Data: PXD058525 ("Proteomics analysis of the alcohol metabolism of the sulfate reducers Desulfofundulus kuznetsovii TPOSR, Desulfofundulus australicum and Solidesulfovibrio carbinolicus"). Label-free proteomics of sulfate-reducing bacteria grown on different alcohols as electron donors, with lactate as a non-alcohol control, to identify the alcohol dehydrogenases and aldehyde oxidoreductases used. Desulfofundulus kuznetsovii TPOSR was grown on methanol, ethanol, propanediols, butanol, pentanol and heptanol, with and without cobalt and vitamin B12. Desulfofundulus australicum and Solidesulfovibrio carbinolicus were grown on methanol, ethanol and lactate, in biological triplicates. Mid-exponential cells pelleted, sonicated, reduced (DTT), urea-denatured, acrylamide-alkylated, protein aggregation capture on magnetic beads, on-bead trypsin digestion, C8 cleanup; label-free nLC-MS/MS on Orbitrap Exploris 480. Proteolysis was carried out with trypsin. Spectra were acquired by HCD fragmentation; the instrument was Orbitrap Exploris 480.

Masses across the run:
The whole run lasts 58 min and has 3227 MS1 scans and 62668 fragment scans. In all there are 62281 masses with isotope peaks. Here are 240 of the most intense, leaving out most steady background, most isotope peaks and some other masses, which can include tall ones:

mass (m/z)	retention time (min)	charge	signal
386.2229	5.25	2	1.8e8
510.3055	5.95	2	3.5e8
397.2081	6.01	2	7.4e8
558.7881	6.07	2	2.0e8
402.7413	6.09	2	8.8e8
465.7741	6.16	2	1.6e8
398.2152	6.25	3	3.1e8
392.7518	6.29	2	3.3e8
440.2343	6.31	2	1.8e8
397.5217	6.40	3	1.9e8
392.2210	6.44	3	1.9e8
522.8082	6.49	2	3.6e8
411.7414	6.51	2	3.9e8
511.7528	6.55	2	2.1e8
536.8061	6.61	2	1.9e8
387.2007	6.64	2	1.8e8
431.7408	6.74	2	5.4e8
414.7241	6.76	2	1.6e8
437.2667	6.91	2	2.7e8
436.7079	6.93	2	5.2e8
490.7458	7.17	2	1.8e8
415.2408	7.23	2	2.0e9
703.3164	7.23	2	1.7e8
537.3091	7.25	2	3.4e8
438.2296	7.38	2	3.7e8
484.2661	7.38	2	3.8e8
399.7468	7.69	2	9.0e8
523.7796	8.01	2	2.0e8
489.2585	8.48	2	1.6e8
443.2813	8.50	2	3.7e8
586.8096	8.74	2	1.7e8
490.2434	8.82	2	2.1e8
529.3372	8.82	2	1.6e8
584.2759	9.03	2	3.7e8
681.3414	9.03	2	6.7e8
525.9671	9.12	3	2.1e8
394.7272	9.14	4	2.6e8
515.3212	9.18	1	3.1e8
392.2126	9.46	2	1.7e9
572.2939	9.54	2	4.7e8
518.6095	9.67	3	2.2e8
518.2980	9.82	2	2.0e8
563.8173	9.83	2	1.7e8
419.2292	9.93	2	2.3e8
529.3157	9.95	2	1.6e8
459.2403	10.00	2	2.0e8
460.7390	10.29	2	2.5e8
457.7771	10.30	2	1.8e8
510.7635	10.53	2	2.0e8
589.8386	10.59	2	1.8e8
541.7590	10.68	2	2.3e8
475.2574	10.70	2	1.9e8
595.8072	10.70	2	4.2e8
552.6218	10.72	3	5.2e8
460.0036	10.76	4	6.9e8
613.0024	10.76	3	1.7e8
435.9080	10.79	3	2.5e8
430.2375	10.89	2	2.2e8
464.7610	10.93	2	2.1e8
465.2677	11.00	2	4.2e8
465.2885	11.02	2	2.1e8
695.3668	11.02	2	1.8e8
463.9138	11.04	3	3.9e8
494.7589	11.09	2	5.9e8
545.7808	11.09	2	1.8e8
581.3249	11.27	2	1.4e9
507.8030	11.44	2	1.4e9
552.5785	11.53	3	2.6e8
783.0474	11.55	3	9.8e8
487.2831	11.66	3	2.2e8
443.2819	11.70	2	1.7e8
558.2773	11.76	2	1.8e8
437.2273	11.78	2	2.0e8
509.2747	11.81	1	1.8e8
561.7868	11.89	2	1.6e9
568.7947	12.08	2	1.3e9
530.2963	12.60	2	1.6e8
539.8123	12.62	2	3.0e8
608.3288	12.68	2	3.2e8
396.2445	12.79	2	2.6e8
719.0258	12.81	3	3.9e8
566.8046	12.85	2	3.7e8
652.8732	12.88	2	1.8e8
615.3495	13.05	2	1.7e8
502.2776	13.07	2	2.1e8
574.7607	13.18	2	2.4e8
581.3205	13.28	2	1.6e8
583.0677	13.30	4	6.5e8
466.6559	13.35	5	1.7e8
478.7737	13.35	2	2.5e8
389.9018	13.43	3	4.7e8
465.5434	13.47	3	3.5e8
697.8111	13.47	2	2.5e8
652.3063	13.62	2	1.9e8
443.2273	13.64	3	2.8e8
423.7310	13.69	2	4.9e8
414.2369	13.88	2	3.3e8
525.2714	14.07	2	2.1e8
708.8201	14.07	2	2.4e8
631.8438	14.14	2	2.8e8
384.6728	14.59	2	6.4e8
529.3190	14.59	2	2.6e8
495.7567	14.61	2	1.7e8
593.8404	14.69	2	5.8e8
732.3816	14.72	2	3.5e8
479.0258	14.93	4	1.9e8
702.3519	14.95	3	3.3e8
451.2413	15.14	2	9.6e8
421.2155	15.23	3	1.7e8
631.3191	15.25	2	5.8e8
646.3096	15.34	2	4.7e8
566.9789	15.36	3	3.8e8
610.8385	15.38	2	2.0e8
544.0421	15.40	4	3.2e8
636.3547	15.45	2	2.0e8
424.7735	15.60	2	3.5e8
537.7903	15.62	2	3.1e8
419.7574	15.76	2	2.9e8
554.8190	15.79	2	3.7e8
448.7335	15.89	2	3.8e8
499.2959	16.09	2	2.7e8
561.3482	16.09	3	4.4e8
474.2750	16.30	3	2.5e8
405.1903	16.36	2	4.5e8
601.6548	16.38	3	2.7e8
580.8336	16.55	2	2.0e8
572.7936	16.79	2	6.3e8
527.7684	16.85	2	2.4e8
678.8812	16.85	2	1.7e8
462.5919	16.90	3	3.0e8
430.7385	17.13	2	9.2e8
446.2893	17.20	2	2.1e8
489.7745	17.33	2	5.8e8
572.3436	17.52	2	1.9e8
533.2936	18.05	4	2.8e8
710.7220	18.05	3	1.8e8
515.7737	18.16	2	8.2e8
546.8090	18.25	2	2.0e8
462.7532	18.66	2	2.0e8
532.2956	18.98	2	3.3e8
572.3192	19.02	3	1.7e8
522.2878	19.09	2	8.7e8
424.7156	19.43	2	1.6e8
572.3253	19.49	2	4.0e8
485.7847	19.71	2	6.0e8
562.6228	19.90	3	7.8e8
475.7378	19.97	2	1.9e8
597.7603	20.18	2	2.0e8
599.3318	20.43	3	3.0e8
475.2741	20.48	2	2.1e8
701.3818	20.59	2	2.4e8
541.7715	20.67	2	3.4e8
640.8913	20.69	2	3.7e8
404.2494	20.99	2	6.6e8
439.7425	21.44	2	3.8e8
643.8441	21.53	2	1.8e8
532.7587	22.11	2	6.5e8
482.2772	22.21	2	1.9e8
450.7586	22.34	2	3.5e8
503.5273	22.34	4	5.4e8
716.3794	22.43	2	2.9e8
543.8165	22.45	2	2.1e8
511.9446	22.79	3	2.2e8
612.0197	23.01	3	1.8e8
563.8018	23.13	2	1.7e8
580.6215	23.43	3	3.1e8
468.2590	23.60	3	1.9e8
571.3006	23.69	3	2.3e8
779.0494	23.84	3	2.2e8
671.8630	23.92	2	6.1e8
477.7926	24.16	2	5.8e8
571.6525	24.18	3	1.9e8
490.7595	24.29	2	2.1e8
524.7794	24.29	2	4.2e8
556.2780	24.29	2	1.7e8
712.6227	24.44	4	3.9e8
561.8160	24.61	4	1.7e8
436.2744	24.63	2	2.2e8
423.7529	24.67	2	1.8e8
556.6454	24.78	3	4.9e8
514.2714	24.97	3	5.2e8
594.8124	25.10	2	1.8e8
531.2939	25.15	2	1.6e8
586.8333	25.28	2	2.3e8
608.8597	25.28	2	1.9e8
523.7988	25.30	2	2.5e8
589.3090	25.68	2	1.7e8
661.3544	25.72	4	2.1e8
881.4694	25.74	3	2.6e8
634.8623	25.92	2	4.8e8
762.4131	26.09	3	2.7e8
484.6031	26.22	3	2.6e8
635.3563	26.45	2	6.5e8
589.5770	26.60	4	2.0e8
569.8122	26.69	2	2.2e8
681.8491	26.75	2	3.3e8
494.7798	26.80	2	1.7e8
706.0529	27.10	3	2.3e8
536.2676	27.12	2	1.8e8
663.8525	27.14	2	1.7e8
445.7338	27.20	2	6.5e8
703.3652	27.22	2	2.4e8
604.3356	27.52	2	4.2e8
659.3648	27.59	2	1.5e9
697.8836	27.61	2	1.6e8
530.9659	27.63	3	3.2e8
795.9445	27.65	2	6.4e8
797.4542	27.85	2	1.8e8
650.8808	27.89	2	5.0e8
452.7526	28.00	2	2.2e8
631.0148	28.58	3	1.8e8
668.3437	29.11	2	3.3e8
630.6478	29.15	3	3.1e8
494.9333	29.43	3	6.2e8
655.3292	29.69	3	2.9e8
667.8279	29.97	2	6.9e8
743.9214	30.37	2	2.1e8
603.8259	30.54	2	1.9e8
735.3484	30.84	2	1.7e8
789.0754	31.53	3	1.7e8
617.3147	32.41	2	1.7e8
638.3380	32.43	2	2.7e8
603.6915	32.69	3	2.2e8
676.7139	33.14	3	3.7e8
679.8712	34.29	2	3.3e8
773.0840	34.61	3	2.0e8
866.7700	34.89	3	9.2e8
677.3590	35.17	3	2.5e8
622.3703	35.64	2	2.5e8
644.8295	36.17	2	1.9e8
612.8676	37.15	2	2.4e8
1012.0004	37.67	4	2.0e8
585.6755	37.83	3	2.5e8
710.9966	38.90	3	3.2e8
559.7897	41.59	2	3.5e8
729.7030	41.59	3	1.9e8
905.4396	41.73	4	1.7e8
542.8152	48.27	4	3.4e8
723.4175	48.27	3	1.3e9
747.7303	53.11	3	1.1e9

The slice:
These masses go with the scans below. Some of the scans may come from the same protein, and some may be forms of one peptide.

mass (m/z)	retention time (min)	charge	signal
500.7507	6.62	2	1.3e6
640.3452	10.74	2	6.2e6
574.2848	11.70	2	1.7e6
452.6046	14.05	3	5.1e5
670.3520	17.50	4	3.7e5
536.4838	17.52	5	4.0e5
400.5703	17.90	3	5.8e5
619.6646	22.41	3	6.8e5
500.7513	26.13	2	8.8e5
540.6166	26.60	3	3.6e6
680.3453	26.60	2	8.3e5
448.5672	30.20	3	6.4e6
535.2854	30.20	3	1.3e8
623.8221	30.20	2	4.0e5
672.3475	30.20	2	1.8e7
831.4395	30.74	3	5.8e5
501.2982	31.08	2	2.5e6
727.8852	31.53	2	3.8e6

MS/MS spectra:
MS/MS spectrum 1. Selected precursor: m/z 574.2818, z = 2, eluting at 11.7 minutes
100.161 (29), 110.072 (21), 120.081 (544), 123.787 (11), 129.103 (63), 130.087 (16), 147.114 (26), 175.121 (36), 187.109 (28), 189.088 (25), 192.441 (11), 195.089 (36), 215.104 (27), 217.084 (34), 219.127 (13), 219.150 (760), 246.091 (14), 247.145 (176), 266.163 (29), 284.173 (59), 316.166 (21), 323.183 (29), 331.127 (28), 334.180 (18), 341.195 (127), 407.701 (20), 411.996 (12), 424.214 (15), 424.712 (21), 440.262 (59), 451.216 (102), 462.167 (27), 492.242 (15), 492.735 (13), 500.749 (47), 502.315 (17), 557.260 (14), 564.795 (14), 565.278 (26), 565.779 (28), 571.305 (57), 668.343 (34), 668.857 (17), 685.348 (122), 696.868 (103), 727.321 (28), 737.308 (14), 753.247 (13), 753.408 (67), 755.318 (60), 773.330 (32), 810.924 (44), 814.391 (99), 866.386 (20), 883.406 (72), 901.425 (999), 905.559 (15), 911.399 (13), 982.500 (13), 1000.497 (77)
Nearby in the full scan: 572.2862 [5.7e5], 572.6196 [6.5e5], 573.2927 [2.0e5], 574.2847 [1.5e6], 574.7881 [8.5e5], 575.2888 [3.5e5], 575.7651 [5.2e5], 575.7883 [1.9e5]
Peak identities:
147.114  y1 +K
284.173  y2 +H
341.195  y3 +G
440.262  y4 +V
571.305  y5 +M
685.348  y6 +N
814.391  y7 +E
407.701  y7++
901.425  y8 +S
451.216  y8++
1000.497  y9 +V
500.749  y9++
247.145  b2 +FV
334.180  b3 +S
129.103  y1-H2O
130.087  y1-NH3
266.163  y2-H2O
323.183  y3-H2O
883.406  y8-H2O
492.242  y9-NH3++
316.166  b3-H2O
219.150  a2
565.278  prec-H2O++
565.779  prec-NH3++
187.109  int. VS
189.088  int. SE-CO
195.089  int. GH
217.084  int. SE
246.091  int. NM
331.127  int. SEN
462.167  int. SENM
110.072  H immonium
120.081  F immonium
Best candidate: FVSENMVGHK
Confidence: 90%
Alternative assignments: none

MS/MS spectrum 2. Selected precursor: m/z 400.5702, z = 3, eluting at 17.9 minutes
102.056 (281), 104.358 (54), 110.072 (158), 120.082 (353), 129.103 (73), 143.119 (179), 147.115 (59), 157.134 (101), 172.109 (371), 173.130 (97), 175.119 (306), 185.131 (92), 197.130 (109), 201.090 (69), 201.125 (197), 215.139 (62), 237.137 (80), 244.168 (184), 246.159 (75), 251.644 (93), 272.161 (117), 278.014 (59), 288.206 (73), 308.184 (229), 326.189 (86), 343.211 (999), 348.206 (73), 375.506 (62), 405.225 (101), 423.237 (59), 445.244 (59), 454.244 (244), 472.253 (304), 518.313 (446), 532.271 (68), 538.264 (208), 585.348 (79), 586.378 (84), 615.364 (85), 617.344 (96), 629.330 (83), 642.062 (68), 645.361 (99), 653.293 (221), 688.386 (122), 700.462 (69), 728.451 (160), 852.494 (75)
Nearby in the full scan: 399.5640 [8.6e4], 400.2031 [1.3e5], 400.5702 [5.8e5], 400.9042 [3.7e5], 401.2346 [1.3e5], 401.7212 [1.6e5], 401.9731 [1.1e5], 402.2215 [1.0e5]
Peak identities:
175.119  y1 +R
246.159  y2 +A
343.211  y3 +P
172.109  y3++
472.253  y4 +E
585.348  y5 +L
852.494  y8 +VAP
348.206  b3 +LPH
518.313  b5 +VA
615.364  b6 +P
308.184  b6++
728.451  b7 +L
326.189  y3-NH3
454.244  y4-H2O
215.139  b4-H2O++
237.137  int. HV
405.225  int. PHVA
102.056  E immonium
110.072  H immonium
Best candidate: LPHVAPLEPAR
Confidence: 99%
Alternative assignments: none

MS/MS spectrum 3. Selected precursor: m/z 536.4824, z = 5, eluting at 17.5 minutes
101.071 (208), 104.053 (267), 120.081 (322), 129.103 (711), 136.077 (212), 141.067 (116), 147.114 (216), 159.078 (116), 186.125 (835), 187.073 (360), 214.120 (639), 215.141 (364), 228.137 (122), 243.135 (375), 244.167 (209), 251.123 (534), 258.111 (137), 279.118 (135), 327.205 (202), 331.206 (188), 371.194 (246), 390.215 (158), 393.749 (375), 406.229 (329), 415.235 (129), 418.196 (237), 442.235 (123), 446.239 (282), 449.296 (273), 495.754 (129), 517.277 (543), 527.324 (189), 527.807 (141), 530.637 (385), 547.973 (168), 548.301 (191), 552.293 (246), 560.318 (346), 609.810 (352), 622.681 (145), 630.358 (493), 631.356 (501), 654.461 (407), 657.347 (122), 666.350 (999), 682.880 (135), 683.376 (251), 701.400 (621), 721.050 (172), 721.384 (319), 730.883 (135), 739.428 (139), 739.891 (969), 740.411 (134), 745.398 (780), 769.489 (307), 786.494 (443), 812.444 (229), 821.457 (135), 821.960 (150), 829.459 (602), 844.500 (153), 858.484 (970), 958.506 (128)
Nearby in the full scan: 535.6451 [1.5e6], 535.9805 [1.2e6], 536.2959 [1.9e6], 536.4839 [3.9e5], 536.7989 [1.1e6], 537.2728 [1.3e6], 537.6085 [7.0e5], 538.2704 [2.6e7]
Peak identities:
147.114  y1 +K
721.384  y12++
821.457  y14++ +SI
547.973  y14+++
721.050  y18+++
187.073  b2 +AD
258.111  b3 +A
129.103  y1-H2O
331.206  y3-H2O
812.444  y14-H2O++
159.078  a2
101.071  Q immonium
120.081  F immonium
136.077  Y immonium
821.960  y14++ isotope
Best candidate: ADAFIYDQISIAKHHKQHPETTK
Confidence: 90%
Alternative assignments: none
Probable co-eluting peptide: IEQALADVGR (2+, m/z 536.30): b2 243.135, b3 371.194, b4 442.235, y4 446.239, y5 517.277, y6 630.358, y7 701.400, y8 829.459, y9 958.506

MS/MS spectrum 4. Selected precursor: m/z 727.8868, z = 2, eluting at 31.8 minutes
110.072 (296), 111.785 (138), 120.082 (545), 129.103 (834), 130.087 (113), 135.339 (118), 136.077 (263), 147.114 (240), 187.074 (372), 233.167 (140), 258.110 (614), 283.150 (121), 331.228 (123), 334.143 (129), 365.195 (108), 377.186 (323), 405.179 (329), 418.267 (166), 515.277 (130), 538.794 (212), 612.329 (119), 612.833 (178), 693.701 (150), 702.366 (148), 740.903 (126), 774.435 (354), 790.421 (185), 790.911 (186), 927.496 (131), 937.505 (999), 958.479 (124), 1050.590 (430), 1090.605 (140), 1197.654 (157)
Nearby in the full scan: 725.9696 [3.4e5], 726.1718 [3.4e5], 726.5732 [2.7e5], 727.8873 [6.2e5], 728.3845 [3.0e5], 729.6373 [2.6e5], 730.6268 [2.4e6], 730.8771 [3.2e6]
Against scan 3, this peptide measures about 1223.62 Da lighter. The peaks in common include scan 3's b2, b3 and y1.
Peak identities:
147.114  y1 +K
418.267  y4 +SIA
774.435  y7 +DQI
937.505  y8 +Y
1050.590  y9 +I
1197.654  y10 +F
187.074  b2 +AD
258.110  b3 +A
405.179  b4 +F
129.103  y1-H2O
130.087  y1-NH3
377.186  a4
334.143  int. DAF
120.082  F immonium
136.077  Y immonium
Best candidate: ADAFIYDQISIAK
Confidence: 99%
Alternative assignments: none

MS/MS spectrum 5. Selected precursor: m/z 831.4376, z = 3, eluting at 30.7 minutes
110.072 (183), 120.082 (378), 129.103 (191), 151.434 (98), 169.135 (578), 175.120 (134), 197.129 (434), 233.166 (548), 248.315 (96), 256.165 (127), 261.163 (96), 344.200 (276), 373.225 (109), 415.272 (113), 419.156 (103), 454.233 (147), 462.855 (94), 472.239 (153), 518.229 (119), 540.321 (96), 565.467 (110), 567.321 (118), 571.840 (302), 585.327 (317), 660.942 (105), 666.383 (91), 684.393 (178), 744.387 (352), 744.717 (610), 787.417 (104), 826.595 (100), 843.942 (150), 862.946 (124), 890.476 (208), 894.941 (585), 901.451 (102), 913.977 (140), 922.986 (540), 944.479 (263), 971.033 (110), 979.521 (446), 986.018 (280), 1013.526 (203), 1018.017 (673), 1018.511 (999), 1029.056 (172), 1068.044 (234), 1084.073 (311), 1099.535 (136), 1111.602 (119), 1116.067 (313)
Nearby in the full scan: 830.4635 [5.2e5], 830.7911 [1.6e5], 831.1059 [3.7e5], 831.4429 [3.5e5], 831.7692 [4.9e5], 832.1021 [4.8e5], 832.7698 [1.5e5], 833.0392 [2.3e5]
Peak identities:
175.120  y1 +R
373.225  y3 +PT
890.476  y8
894.941  y16++
944.479  y17++ +V
1018.017  y18++ +F
1116.067  y20++ +PV
744.387  y20+++
261.163  b2 +FI
862.946  y16-CH4SO++
986.018  y18-CH4SO++
1084.073  y20-CH4SO++
233.166  a2
344.200  int. PVF
110.072  H immonium
120.082  F immonium
744.717  y20+++ isotope
1018.511  y18++ isotope
Best candidate: FIPVFVSENM(+15.99)VGHKLGEFAPTR selected as M+1
Confidence: 80%
Alternative assignments: FIPVFVSENMVGH(+15.99)KLGEFAPTR selected as M+1 (10%)
The site of the modification is ambiguous.

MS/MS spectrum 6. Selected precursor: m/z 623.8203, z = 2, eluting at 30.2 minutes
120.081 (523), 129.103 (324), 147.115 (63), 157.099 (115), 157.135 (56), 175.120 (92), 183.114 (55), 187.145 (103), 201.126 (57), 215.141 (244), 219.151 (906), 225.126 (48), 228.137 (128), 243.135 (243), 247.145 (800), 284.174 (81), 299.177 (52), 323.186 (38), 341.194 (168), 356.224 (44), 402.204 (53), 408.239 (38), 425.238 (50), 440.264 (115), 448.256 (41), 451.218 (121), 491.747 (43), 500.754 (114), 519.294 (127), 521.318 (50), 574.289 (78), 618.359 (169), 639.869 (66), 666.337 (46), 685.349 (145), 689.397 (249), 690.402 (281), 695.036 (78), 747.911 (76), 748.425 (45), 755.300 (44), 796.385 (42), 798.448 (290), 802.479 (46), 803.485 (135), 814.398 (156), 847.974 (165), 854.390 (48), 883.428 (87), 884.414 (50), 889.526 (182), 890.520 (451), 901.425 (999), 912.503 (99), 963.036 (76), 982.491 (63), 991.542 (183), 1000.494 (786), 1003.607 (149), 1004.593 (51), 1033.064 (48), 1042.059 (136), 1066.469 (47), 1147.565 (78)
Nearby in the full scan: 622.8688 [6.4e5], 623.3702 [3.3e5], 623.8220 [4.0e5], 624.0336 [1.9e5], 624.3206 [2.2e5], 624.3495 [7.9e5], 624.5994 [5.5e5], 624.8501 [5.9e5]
Compared with scan 1, the neutral mass is about 99.08 Da heavier. Recurring here: scan 1's y3, y4, y6, y7, y8, y8++, y9 and y9++.
Peak identities:
147.115  y1 +K
284.174  y2 +H
341.194  y3 +G
440.264  y4 +V
685.349  y6 +NM
814.398  y7 +E
901.425  y8 +S
451.218  y8++
1000.494  y9 +V
500.754  y9++
1147.565  y10 +F
574.289  y10++
247.145  b2 +VF
129.103  y1-H2O
323.186  y3-H2O
796.385  y7-H2O
982.491  y9-H2O
491.747  y9-H2O++
219.151  a2
157.099  int. VG
120.081  F immonium
Best candidate: VFVSENMVGHK
Confidence: 99%
Alternative assignments: none

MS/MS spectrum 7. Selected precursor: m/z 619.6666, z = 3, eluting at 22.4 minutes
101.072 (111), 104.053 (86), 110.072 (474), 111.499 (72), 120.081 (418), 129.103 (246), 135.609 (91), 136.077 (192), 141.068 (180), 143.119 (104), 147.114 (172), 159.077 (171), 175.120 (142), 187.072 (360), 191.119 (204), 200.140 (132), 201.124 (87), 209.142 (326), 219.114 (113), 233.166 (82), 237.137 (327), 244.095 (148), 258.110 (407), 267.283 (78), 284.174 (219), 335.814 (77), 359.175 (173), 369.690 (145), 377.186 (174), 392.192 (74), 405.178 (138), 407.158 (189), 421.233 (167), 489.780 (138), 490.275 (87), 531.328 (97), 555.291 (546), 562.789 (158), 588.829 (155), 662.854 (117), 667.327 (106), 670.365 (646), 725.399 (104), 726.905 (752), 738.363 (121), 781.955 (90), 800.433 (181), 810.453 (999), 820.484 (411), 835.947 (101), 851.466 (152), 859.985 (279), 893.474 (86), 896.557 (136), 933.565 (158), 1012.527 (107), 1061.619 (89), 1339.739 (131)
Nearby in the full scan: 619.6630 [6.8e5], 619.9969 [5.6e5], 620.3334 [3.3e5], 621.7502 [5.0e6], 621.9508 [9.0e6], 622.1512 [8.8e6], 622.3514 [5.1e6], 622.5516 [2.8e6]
Compared with scan 4, the neutral mass is about 402.22 Da heavier. Shared peaks include scan 4's b2, b3, b4 and y1. Shifted by that mass: scan 4's y4 to 820.484 (y7 here).
Peak identities:
147.114  y1 +K
284.174  y2 +H
421.233  y3 +H
820.484  y7
933.565  y8 +I
1061.619  y9 +Q
588.829  y10++ +D
670.365  y11++ +Y
726.905  y12++ +I
800.433  y13++ +F
835.947  y14++ +A
893.474  y15++ +D
187.072  b2 +AD
258.110  b3 +A
405.178  b4 +F
129.103  y1-H2O
159.077  a2
377.186  a4
191.119  int. AF-CO
200.140  int. AK
201.124  int. IS
219.114  int. AF
244.095  int. DQ
407.158  int. YDQ
101.072  Q immonium
110.072  H immonium
120.081  F immonium
136.077  Y immonium
Best candidate: ADAFIYDQISIAKHHK
Confidence: 99%
Alternative assignments: none

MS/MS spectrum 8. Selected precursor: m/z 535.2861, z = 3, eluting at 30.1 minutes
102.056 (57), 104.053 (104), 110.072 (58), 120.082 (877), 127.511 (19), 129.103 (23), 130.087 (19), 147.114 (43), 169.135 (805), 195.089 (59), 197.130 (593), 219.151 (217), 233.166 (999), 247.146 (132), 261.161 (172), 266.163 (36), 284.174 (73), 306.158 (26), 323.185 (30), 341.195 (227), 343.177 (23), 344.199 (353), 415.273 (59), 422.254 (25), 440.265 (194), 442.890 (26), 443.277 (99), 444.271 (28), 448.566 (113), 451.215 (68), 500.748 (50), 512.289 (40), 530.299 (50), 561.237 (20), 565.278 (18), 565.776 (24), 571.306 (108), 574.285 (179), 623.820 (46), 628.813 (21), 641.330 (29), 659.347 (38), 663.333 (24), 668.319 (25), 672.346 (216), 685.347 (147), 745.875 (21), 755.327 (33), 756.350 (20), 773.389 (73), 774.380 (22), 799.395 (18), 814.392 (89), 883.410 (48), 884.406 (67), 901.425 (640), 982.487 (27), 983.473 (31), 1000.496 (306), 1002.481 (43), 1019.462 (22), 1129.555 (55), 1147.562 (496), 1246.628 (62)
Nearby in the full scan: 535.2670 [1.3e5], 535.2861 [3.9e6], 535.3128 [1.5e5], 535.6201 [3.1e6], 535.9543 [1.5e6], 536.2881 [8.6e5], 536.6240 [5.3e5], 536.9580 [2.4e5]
Relative to scan 6, this peptide measures about 357.21 Da heavier. The two peak together, so the shorter may have broken off the longer in the ion source. The peaks in common include scan 6's y6, y7, y8, y8++, y9, y9++, y10 and y10++.
Peak identities:
147.114  y1 +K
284.174  y2 +H
341.195  y3 +G
440.265  y4 +V
571.306  y5 +M
685.347  y6 +N
343.177  y6++
814.392  y7 +E
901.425  y8 +S
451.215  y8++
1000.496  y9 +V
500.748  y9++
1147.562  y10 +F
574.285  y10++
1246.628  y11 +V
623.820  y11++
672.346  y12++ +P
448.566  y12+++
261.161  b2 +FI
129.103  y1-H2O
130.087  y1-NH3
266.163  y2-H2O
323.185  y3-H2O
422.254  y4-H2O
668.319  y6-NH3
883.410  y8-H2O
884.406  y8-NH3
982.487  y9-H2O
983.473  y9-NH3
1129.555  y10-H2O
565.278  y10-H2O++
565.776  y10-NH3++
233.166  a2
169.135  int. PV-CO
195.089  int. GH
197.130  int. PV
219.151  int. VF-CO
247.146  int. VF
344.199  int. PVF
530.299  int. PVFVS
659.347  int. PVFVSE
102.056  E immonium
104.053  M immonium
110.072  H immonium
120.082  F immonium
Best candidate: FIPVFVSENMVGHK
Confidence: 99%
Alternative assignments: none

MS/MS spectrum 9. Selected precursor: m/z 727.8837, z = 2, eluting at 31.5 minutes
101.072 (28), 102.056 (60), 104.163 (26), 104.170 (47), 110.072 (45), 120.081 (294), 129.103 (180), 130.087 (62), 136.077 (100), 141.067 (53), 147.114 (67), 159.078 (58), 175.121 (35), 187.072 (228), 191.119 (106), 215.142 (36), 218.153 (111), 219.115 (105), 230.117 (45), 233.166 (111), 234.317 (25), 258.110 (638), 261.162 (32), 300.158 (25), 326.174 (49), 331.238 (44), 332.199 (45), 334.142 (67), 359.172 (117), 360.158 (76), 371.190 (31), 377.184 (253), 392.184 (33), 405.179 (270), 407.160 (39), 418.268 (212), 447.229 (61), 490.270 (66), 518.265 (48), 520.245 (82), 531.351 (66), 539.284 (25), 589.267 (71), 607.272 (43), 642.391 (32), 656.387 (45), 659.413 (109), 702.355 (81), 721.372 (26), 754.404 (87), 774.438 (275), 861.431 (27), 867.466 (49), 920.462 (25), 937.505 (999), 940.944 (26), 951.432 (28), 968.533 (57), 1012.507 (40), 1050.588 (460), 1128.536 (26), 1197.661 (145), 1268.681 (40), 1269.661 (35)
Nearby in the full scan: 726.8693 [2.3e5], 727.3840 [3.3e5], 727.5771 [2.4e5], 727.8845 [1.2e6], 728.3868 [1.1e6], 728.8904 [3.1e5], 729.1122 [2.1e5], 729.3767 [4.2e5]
The same precursor as scan 4 and at about the same time. The peaks in common include scan 4's b3, b4, y1, y4, y7, y8, y9 and y10.
Peak identities:
147.114  y1 +K
218.153  y2 +A
331.238  y3 +I
418.268  y4 +S
531.351  y5 +I
659.413  y6 +Q
774.438  y7 +D
937.505  y8 +Y
1050.588  y9 +I
1197.661  y10 +F
1268.681  y11 +A
187.072  b2 +AD
258.110  b3 +A
405.179  b4 +F
518.265  b5 +I
129.103  y1-H2O
130.087  y1-NH3
642.391  y6-NH3
159.078  a2
230.117  a3
377.184  a4
490.270  a5
191.119  int. AF-CO
219.115  int. AF
233.166  int. FI-CO
261.162  int. FI
332.199  int. AFI
334.142  int. DAF
392.184  int. IYD
407.160  int. YDQ
447.229  int. DAFI
520.245  int. IYDQ
101.072  Q immonium
120.081  F immonium
136.077  Y immonium
Best candidate: ADAFIYDQISIAK
Confidence: 99%
Alternative assignments: none

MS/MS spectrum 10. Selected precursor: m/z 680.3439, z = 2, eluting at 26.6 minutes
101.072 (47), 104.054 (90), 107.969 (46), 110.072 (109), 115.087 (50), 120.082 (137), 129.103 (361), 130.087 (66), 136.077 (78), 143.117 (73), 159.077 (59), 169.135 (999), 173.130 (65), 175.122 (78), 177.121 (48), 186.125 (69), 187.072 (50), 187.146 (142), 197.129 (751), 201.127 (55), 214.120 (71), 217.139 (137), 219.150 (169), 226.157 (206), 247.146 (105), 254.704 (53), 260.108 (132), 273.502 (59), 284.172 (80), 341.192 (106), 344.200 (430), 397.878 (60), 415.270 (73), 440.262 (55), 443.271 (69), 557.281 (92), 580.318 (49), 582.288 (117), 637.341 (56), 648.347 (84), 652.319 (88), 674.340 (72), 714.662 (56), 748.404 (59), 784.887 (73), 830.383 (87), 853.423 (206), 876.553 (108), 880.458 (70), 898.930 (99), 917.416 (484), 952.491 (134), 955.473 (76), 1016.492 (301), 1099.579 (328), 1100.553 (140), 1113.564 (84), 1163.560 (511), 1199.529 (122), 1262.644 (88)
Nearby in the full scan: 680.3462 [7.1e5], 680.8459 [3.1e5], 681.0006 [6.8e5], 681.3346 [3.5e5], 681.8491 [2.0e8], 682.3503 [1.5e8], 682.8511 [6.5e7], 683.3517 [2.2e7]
Against scan 6, the neutral mass is about 113.05 Da heavier. The peaks in common include scan 6's y2, y3 and y4.
Peak identities:
284.172  y2 +HK
341.192  y3 +G
440.262  y4 +V
830.383  y7 +ENM(+15.99)
917.416  y8 +S
1016.492  y9 +V
1163.560  y10 +F
582.288  y10++
1262.644  y11 +V
197.129  b2 +PV
344.200  b3 +F
443.271  b4 +V
129.103  y1-H2O
130.087  y1-NH3
637.341  y6-CH4SO
853.423  y8-CH4SO
952.491  y9-CH4SO
169.135  a2
415.270  a4
648.347  prec-CH4SO++
219.150  int. VF-CO
247.146  int. VF
104.054  M immonium
110.072  H immonium
120.082  F immonium
Best candidate: PVFVSENM(+15.99)VGHK
Confidence: 99%
Alternative assignments: none

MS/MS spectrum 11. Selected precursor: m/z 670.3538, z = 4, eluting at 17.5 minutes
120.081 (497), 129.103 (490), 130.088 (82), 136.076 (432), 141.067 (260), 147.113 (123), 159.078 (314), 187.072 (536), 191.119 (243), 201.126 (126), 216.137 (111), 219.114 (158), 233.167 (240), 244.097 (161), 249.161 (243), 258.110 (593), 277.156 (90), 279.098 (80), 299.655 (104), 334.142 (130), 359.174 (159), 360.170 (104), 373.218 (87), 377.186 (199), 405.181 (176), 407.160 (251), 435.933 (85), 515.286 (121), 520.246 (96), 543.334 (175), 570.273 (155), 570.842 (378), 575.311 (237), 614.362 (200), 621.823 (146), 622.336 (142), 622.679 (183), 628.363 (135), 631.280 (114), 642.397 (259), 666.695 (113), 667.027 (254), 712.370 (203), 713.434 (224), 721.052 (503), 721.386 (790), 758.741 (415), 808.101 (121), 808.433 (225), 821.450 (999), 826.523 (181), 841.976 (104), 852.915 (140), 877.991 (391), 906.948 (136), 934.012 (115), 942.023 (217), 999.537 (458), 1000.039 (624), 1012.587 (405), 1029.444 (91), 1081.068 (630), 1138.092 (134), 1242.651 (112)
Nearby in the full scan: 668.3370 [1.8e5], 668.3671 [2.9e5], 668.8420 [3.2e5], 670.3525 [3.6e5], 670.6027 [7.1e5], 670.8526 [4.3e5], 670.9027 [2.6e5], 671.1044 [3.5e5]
Same neutral mass as scan 3, in a different charge state and at about the same time. Recurring here: that scan's b2, b3, y1, y12++, y14++ and y18+++.
Peak identities:
147.113  y1 +K
575.311  y5
712.370  y6 +H
1242.651  y10
621.823  y10++
721.386  y12++ +AK
821.450  y14++ +SI
877.991  y15++ +I
942.023  y16++ +Q
999.537  y17++ +D
666.695  y17+++
1081.068  y18++ +Y
721.052  y18+++
758.741  y19+++ +I
187.072  b2 +AD
258.110  b3 +A
405.181  b4 +F
129.103  y1-H2O
130.088  y1-NH3
159.078  a2
377.186  a4
191.119  int. AF-CO
201.126  int. IS
219.114  int. AF
244.097  int. DQ
249.161  int. IY-CO
277.156  int. IY
279.098  int. YD
334.142  int. DAF
407.160  int. YDQ
520.246  int. IYDQ
120.081  F immonium
136.076  Y immonium
667.027  y17+++ isotope
1000.039  y17++ isotope
Best candidate: ADAFIYDQISIAKHHKQHPETTK
Confidence: 99%
Alternative assignments: none

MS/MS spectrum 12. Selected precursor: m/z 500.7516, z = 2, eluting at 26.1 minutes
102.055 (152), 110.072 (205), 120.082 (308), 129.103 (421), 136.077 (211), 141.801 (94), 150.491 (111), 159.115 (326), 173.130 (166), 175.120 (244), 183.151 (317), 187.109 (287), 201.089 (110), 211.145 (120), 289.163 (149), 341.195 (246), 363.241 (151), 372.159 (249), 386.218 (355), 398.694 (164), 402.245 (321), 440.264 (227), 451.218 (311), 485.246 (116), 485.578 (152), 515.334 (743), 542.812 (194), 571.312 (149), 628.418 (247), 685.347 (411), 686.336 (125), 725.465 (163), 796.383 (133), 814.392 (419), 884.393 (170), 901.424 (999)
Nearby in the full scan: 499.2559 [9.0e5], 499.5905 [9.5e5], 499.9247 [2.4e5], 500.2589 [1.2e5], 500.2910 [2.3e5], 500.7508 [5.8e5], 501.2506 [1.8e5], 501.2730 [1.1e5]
Relative to scan 1, the neutral mass is about 147.06 Da lighter. Recurring here: that scan's y3, y4, y6, y7, y8 and y8++.
Peak identities:
341.195  y3 +GHK
440.264  y4 +V
685.347  y6 +NM
814.392  y7 +E
901.424  y8 +S
451.218  y8++
187.109  b2 +VS
129.103  y1-H2O
796.383  y7-H2O
398.694  y7-H2O++
884.393  y8-NH3
159.115  a2
102.055  E immonium
110.072  H immonium
Best candidate: VSENMVGHK
Confidence: 99%
Alternative assignments: none

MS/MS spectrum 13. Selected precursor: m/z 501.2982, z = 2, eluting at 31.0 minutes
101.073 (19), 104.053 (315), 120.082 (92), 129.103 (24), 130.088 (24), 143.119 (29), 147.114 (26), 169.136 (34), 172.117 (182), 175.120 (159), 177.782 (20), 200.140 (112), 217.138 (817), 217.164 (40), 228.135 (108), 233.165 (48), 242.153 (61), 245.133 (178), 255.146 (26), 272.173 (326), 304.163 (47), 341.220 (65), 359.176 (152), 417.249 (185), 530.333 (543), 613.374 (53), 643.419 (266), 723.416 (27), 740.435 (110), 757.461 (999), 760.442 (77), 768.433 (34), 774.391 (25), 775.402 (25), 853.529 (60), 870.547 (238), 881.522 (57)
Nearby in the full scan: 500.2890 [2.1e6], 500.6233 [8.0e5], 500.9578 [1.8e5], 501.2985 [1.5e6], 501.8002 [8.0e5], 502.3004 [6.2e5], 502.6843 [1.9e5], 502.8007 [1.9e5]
Peak identities:
175.120  y1 +R
304.163  y2 +E
417.249  y3 +L
530.333  y4 +L
643.419  y5 +I
757.461  y6 +N
870.547  y7 +L
245.133  b2 +ML
359.176  b3 +N
740.435  y6-NH3
853.529  y7-NH3
217.138  a2
200.140  int. LN-CO
228.135  int. LN
341.220  int. LNI
104.053  M immonium
Best candidate: MLNILLER
Confidence: 99%
Alternative assignments: none

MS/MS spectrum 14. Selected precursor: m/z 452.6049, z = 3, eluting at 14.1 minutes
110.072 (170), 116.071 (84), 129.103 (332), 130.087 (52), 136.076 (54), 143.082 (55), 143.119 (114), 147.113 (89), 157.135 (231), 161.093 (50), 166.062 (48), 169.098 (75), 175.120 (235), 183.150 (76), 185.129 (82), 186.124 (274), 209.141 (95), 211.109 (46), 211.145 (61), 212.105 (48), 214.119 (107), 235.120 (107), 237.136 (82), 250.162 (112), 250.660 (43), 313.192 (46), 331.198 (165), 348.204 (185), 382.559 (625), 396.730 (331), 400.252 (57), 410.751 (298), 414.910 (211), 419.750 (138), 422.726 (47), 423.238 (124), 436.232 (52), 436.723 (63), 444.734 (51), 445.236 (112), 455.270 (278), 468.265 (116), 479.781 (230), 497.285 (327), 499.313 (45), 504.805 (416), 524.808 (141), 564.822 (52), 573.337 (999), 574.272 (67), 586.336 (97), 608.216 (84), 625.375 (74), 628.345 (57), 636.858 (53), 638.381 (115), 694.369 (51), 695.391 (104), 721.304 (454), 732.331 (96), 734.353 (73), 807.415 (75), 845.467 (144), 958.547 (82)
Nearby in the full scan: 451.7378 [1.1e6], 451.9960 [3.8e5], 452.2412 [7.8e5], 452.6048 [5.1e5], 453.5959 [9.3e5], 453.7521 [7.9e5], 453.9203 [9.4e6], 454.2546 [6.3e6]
Relative to scan 2, this peptide measures about 156.10 Da heavier. Shared peaks include that scan's b3 and y1. Moved by the same mass, divided by the ion's charge: that scan's y3 to 499.313 (y4 here), y3++ to 250.162 (y4++ here).
Peak identities:
175.120  y1 +R
499.313  y4 +PAR
250.162  y4++
419.750  y7++ +PLE
455.270  y8++ +A
504.805  y9++ +V
573.337  y10++ +H
382.559  y10+++
414.910  y11+++ +P
211.145  b2 +LP
348.204  b3 +H
564.822  y10-NH3++
183.150  a2
110.072  H immonium
Best candidate: LPHVAPLEPARR
Confidence: 99%
Alternative assignments: none

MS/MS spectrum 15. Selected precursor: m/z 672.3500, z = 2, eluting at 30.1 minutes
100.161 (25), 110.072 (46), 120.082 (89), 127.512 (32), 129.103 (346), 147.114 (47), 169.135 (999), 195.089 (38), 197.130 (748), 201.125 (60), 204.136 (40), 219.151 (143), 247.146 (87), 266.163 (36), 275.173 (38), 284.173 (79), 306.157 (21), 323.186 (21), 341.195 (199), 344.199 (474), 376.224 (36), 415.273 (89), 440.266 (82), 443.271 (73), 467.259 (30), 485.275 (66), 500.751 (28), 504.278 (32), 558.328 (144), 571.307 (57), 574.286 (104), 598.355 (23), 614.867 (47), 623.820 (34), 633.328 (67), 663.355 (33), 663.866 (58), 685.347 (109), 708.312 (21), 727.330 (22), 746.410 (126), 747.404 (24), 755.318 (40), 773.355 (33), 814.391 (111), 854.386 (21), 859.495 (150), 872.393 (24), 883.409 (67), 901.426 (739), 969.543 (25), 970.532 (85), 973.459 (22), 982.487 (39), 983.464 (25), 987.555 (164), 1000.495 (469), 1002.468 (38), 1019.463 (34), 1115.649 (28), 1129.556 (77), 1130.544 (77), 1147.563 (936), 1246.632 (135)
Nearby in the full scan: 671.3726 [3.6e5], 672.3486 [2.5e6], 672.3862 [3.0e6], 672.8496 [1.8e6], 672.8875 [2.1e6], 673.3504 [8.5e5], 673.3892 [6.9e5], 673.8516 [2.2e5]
Relative to scan 10, the neutral mass is about 15.99 Da lighter. Shared peaks include that scan's b2, b3, b4, y2, y3 and y4. Shifted by that mass, divided by the ion's charge: that scan's y7 to 814.391, y8 to 901.426, y9 to 1000.495, y10 to 1147.563, y10++ to 574.286.
Peak identities:
147.114  y1 +K
284.173  y2 +H
341.195  y3 +G
440.266  y4 +V
571.307  y5 +M
685.347  y6 +N
814.391  y7 +E
901.426  y8 +S
1000.495  y9 +V
500.751  y9++
1147.563  y10 +F
574.286  y10++
1246.632  y11 +V
623.820  y11++
197.130  b2 +PV
344.199  b3 +F
443.271  b4 +V
129.103  y1-H2O
266.163  y2-H2O
323.186  y3-H2O
883.409  y8-H2O
982.487  y9-H2O
983.464  y9-NH3
1129.556  y10-H2O
1130.544  y10-NH3
169.135  a2
415.273  a4
195.089  int. GH
219.151  int. VF-CO
247.146  int. VF
110.072  H immonium
120.082  F immonium
Best candidate: PVFVSENMVGHK
Confidence: 99%
Alternative assignments: none

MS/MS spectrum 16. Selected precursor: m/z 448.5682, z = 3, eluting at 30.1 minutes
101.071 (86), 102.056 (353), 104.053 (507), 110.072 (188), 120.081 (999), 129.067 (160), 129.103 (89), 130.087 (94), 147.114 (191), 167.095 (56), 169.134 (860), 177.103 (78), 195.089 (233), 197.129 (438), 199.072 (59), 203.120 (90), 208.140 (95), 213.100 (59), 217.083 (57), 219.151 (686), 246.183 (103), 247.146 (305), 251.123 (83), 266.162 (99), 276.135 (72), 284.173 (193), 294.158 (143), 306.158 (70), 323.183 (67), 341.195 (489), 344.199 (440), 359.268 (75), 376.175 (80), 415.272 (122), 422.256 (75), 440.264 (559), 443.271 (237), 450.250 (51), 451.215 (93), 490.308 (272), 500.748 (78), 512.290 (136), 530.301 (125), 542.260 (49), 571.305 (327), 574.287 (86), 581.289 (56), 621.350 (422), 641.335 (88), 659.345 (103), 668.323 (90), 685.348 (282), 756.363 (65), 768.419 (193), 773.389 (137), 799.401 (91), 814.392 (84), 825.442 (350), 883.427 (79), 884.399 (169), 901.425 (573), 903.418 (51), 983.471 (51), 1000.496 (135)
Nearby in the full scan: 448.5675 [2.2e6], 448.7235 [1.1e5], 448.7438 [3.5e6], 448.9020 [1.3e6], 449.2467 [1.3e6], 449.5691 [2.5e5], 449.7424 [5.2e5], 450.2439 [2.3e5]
Same neutral mass as scan 15, at another charge and at about the same time. The peaks in common include that scan's y4, y5, y6, y7, y8, y9, y9++ and y10++.
Peak identities:
147.114  y1 +K
284.173  y2 +H
341.195  y3 +G
440.264  y4 +V
571.305  y5 +M
685.348  y6 +N
814.392  y7 +E
901.425  y8 +S
451.215  y8++
1000.496  y9 +V
500.748  y9++
574.287  y10++ +F
197.129  b2 +PV
344.199  b3 +F
443.271  b4 +V
530.301  b5 +S
659.345  b6 +E
773.389  b7 +N
129.103  y1-H2O
130.087  y1-NH3
266.162  y2-H2O
323.183  y3-H2O
422.256  y4-H2O
668.323  y6-NH3
884.399  y8-NH3
983.471  y9-NH3
512.290  b5-H2O
641.335  b6-H2O
756.363  b7-NH3
169.134  a2
415.272  a4
167.095  int. GH-CO
195.089  int. GH
199.072  int. SE-H2O
217.083  int. SE
219.151  int. VF-CO
247.146  int. VF
294.158  int. VGH
102.056  E immonium
104.053  M immonium
110.072  H immonium
120.081  F immonium
Best candidate: PVFVSENMVGHK
Confidence: 99%
Alternative assignments: none

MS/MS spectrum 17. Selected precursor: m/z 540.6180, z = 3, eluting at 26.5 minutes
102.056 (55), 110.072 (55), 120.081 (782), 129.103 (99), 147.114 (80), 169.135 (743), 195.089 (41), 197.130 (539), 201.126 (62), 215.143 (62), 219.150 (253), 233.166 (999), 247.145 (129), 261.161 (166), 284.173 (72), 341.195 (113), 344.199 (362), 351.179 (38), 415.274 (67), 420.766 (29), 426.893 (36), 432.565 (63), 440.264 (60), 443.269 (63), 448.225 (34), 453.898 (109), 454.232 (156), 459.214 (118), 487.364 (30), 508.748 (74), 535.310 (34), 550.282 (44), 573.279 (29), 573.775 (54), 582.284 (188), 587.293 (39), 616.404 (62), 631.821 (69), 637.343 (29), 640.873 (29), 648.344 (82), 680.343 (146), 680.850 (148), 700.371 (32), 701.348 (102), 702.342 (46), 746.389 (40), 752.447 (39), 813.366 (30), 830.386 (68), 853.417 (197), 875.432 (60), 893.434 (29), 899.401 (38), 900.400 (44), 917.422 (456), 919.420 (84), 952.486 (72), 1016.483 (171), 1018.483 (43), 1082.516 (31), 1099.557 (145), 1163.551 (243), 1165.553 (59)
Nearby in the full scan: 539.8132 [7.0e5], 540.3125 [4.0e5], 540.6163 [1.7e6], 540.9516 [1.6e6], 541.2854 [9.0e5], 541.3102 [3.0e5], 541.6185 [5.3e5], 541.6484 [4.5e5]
Against scan 8, the neutral mass is about 16.00 Da heavier. Shared peaks include scan 8's b2, y1, y2, y3 and y4. Shifted by that mass, divided by the ion's charge: scan 8's y6 to 701.348, y6++ to 351.179, y7 to 830.386, y8 to 917.422, y8++ to 459.214.
Peak identities:
147.114  y1 +K
284.173  y2 +H
341.195  y3 +G
440.264  y4 +V
701.348  y6 +NM(+15.99)
351.179  y6++
830.386  y7 +E
917.422  y8 +S
459.214  y8++
1016.483  y9 +V
508.748  y9++
1163.551  y10 +F
582.284  y10++
631.821  y11++ +V
680.343  y12++ +P
453.898  y12+++
261.161  b2 +FI
129.103  y1-H2O
637.343  y6-CH4SO
813.366  y7-NH3
853.417  y8-CH4SO
899.401  y8-H2O
900.400  y8-NH3
952.486  y9-CH4SO
1099.557  y10-CH4SO
550.282  y10-CH4SO++
573.279  y10-H2O++
573.775  y10-NH3++
648.344  y12-CH4SO++
233.166  a2
169.135  int. PV-CO
195.089  int. GH
197.130  int. PV
219.150  int. VF-CO
247.145  int. VF
344.199  int. PVF
443.269  int. PVFV
102.056  E immonium
110.072  H immonium
120.081  F immonium
454.232  y12+++ isotope
680.850  y12++ isotope
Best candidate: FIPVFVSENM(+15.99)VGHK
Confidence: 99%
Alternative assignments: none

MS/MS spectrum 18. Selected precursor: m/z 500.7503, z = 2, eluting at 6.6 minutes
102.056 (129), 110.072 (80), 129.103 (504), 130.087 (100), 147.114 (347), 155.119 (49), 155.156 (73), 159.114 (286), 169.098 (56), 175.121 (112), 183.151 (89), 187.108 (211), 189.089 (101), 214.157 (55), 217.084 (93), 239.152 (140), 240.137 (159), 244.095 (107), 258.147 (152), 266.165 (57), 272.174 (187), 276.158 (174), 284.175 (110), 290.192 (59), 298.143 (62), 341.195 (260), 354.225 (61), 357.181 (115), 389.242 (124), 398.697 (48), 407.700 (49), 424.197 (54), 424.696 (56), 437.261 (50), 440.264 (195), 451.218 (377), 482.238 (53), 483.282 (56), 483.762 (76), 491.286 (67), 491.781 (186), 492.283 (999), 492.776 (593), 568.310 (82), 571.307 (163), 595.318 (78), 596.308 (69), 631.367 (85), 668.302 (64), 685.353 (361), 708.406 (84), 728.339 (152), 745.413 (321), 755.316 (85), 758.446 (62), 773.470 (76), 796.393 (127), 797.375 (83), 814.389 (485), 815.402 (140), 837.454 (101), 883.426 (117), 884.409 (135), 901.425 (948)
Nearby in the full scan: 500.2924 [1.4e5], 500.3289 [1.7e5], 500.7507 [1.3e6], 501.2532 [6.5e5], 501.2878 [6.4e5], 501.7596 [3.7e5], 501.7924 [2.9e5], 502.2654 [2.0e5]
Same precursor as scan 12, but 20 min earlier. Recurring here: scan 12's b2, y3, y4, y6, y7, y8 and y8++.
Peak identities:
147.114  y1 +K
284.175  y2 +H
341.195  y3 +G
440.264  y4 +V
571.307  y5 +M
685.353  y6 +N
814.389  y7 +E
407.700  y7++
901.425  y8 +S
451.218  y8++
187.108  b2 +VS
129.103  y1-H2O
130.087  y1-NH3
266.165  y2-H2O
796.393  y7-H2O
797.375  y7-NH3
398.697  y7-H2O++
883.426  y8-H2O
884.409  y8-NH3
169.098  b2-H2O
298.143  b3-H2O
159.114  a2
189.089  int. SE-CO
217.084  int. SE
244.095  int. EN
102.056  E immonium
110.072  H immonium
Best candidate: VSENMVGHK
Confidence: 99%
Alternative assignments: none

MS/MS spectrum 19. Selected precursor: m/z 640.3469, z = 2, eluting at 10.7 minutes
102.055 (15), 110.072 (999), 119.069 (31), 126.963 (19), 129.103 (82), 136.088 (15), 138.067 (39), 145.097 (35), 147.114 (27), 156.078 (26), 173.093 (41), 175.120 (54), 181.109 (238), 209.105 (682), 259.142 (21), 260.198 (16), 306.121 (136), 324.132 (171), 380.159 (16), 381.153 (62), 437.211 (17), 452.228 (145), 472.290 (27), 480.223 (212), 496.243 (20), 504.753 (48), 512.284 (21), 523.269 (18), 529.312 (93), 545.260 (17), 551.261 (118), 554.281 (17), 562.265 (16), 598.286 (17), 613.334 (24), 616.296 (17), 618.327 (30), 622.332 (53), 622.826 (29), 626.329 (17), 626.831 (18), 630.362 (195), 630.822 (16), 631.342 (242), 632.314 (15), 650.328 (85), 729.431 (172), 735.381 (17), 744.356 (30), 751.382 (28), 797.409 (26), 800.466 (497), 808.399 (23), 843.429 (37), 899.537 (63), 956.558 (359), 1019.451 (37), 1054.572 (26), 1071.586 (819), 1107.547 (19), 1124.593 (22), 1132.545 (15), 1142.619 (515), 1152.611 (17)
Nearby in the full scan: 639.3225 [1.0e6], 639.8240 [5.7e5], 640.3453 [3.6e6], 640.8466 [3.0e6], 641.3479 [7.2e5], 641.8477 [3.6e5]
Peak identities:
175.120  y1 +R
472.290  y4 +PVT
529.312  y5 +G
630.362  y6 +T
729.431  y7 +V
800.466  y8 +A
899.537  y9 +V
956.558  y10 +G
1071.586  y11 +D
1142.619  y12 +A
209.105  b2 +HA
324.132  b3 +D
381.153  b4 +G
480.223  b5 +V
551.261  b6 +A
650.328  b7 +V
751.382  b8 +T
808.399  b9 +G
259.142  y2-NH3
512.284  y5-NH3
613.334  y6-NH3
306.121  b3-H2O
632.314  b7-H2O
181.109  a2
452.228  a5
523.269  a6
622.332  a7
631.342  prec-H2O++
110.072  H immonium
Best candidate: HADGVAVTGPVTR
Confidence: 99%
Alternative assignments: none

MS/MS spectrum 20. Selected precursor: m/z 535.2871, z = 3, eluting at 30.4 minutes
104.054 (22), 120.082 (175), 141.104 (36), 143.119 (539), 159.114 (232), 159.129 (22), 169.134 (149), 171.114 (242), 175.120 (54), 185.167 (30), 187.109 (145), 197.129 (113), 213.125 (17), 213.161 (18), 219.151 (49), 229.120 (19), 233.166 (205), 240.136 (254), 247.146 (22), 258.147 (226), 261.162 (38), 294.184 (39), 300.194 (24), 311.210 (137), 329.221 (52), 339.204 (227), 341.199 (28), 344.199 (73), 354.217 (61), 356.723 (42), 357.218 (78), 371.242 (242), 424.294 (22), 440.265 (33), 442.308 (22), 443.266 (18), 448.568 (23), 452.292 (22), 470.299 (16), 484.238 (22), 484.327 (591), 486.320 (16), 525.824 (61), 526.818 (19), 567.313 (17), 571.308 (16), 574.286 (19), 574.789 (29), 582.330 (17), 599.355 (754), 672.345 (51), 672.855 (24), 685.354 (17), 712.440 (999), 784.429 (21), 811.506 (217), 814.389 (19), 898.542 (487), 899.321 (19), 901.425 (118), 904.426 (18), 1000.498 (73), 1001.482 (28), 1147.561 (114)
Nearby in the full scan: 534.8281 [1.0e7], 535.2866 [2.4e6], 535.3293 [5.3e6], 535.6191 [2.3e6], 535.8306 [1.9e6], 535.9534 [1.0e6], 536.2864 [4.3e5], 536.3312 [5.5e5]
The same precursor as scan 8 and at about the same time. The peaks in common include scan 8's y6, y7, y8, y9, y10, y10++, y12++ and y12+++.
Peak identities:
341.199  y3 +GHK
440.265  y4 +V
571.308  y5 +M
685.354  y6 +N
814.389  y7 +E
901.425  y8 +S
1000.498  y9 +V
1147.561  y10 +F
574.286  y10++
672.345  y12++ +PV
448.568  y12+++
261.162  b2 +FI
233.166  a2
104.054  M immonium
120.082  F immonium
Best candidate: FIPVFVSENMVGHK
Confidence: 90%
Alternative assignments: none
Probable co-eluting peptide: GLSVIDLPVR (2+, m/z 534.83): b2 171.114, y1 175.120, b3 258.147, b4 357.218, y3 371.242, b5 470.299, y4 484.327, y5 599.355, y6 712.440, y7 811.506, y8 898.542

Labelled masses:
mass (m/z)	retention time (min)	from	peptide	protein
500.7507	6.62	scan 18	VSENMVGHK	rpsS
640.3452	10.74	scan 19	HADGVAVTGPVTR	Hydrogenase (A0A4P6I469)
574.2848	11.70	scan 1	FVSENMVGHK	rpsS
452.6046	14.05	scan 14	LPHVAPLEPARR	Hydrogenase (A0A4P6I469)
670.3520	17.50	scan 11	ADAFIYDQISIAKHHKQHPETTK	ABC transporter substrate-binding protein (A0A4P6HIK5)
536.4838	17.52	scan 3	ADAFIYDQISIAKHHKQHPETTK	ABC transporter substrate-binding protein (A0A4P6HIK5)
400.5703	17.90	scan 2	LPHVAPLEPAR	Hydrogenase (A0A4P6I469)
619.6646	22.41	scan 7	ADAFIYDQISIAKHHK	ABC transporter substrate-binding protein (A0A4P6HIK5)
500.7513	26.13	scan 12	VSENMVGHK	rpsS
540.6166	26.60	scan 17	FIPVFVSENM(+15.99)VGHK	rpsS
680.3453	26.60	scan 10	PVFVSENM(+15.99)VGHK	rpsS
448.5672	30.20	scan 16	PVFVSENMVGHK	rpsS
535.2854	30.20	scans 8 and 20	FIPVFVSENMVGHK	rpsS
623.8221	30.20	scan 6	VFVSENMVGHK	rpsS
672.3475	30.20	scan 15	PVFVSENMVGHK	rpsS
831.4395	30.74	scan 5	FIPVFVSENM(+15.99)VGHKLGEFAPTR selected as M+1 (site uncertain)	rpsS
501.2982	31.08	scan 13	MLNILLER	Hydrogenase (A0A4P6I469)
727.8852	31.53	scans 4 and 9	ADAFIYDQISIAK	ABC transporter substrate-binding protein (A0A4P6HIK5)

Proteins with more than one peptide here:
- Scans 1, 5, 6, 8, 10, 12, 15, 16, 17, 18 and 20: 6 peptides of Small ribosomal subunit protein uS19 (rpsS, A0A4P6I3I0, Solidesulfovibrio carbinolicus). These scans cover residues 57-78 of its 93 residues.
- Scans 2, 13, 14 and 19: 4 peptides of Hydrogenase (C3Y92_16520, A0A4P6I469, Solidesulfovibrio carbinolicus). These scans cover residues 1-8, 109-120 and 167-179 of its 258 residues.
- Scans 3, 4, 7, 9 and 11: 3 peptides of ABC transporter substrate-binding protein (C3Y92_02800, A0A4P6HIK5, Solidesulfovibrio carbinolicus). These scans cover residues 195-217 of its 270 residues.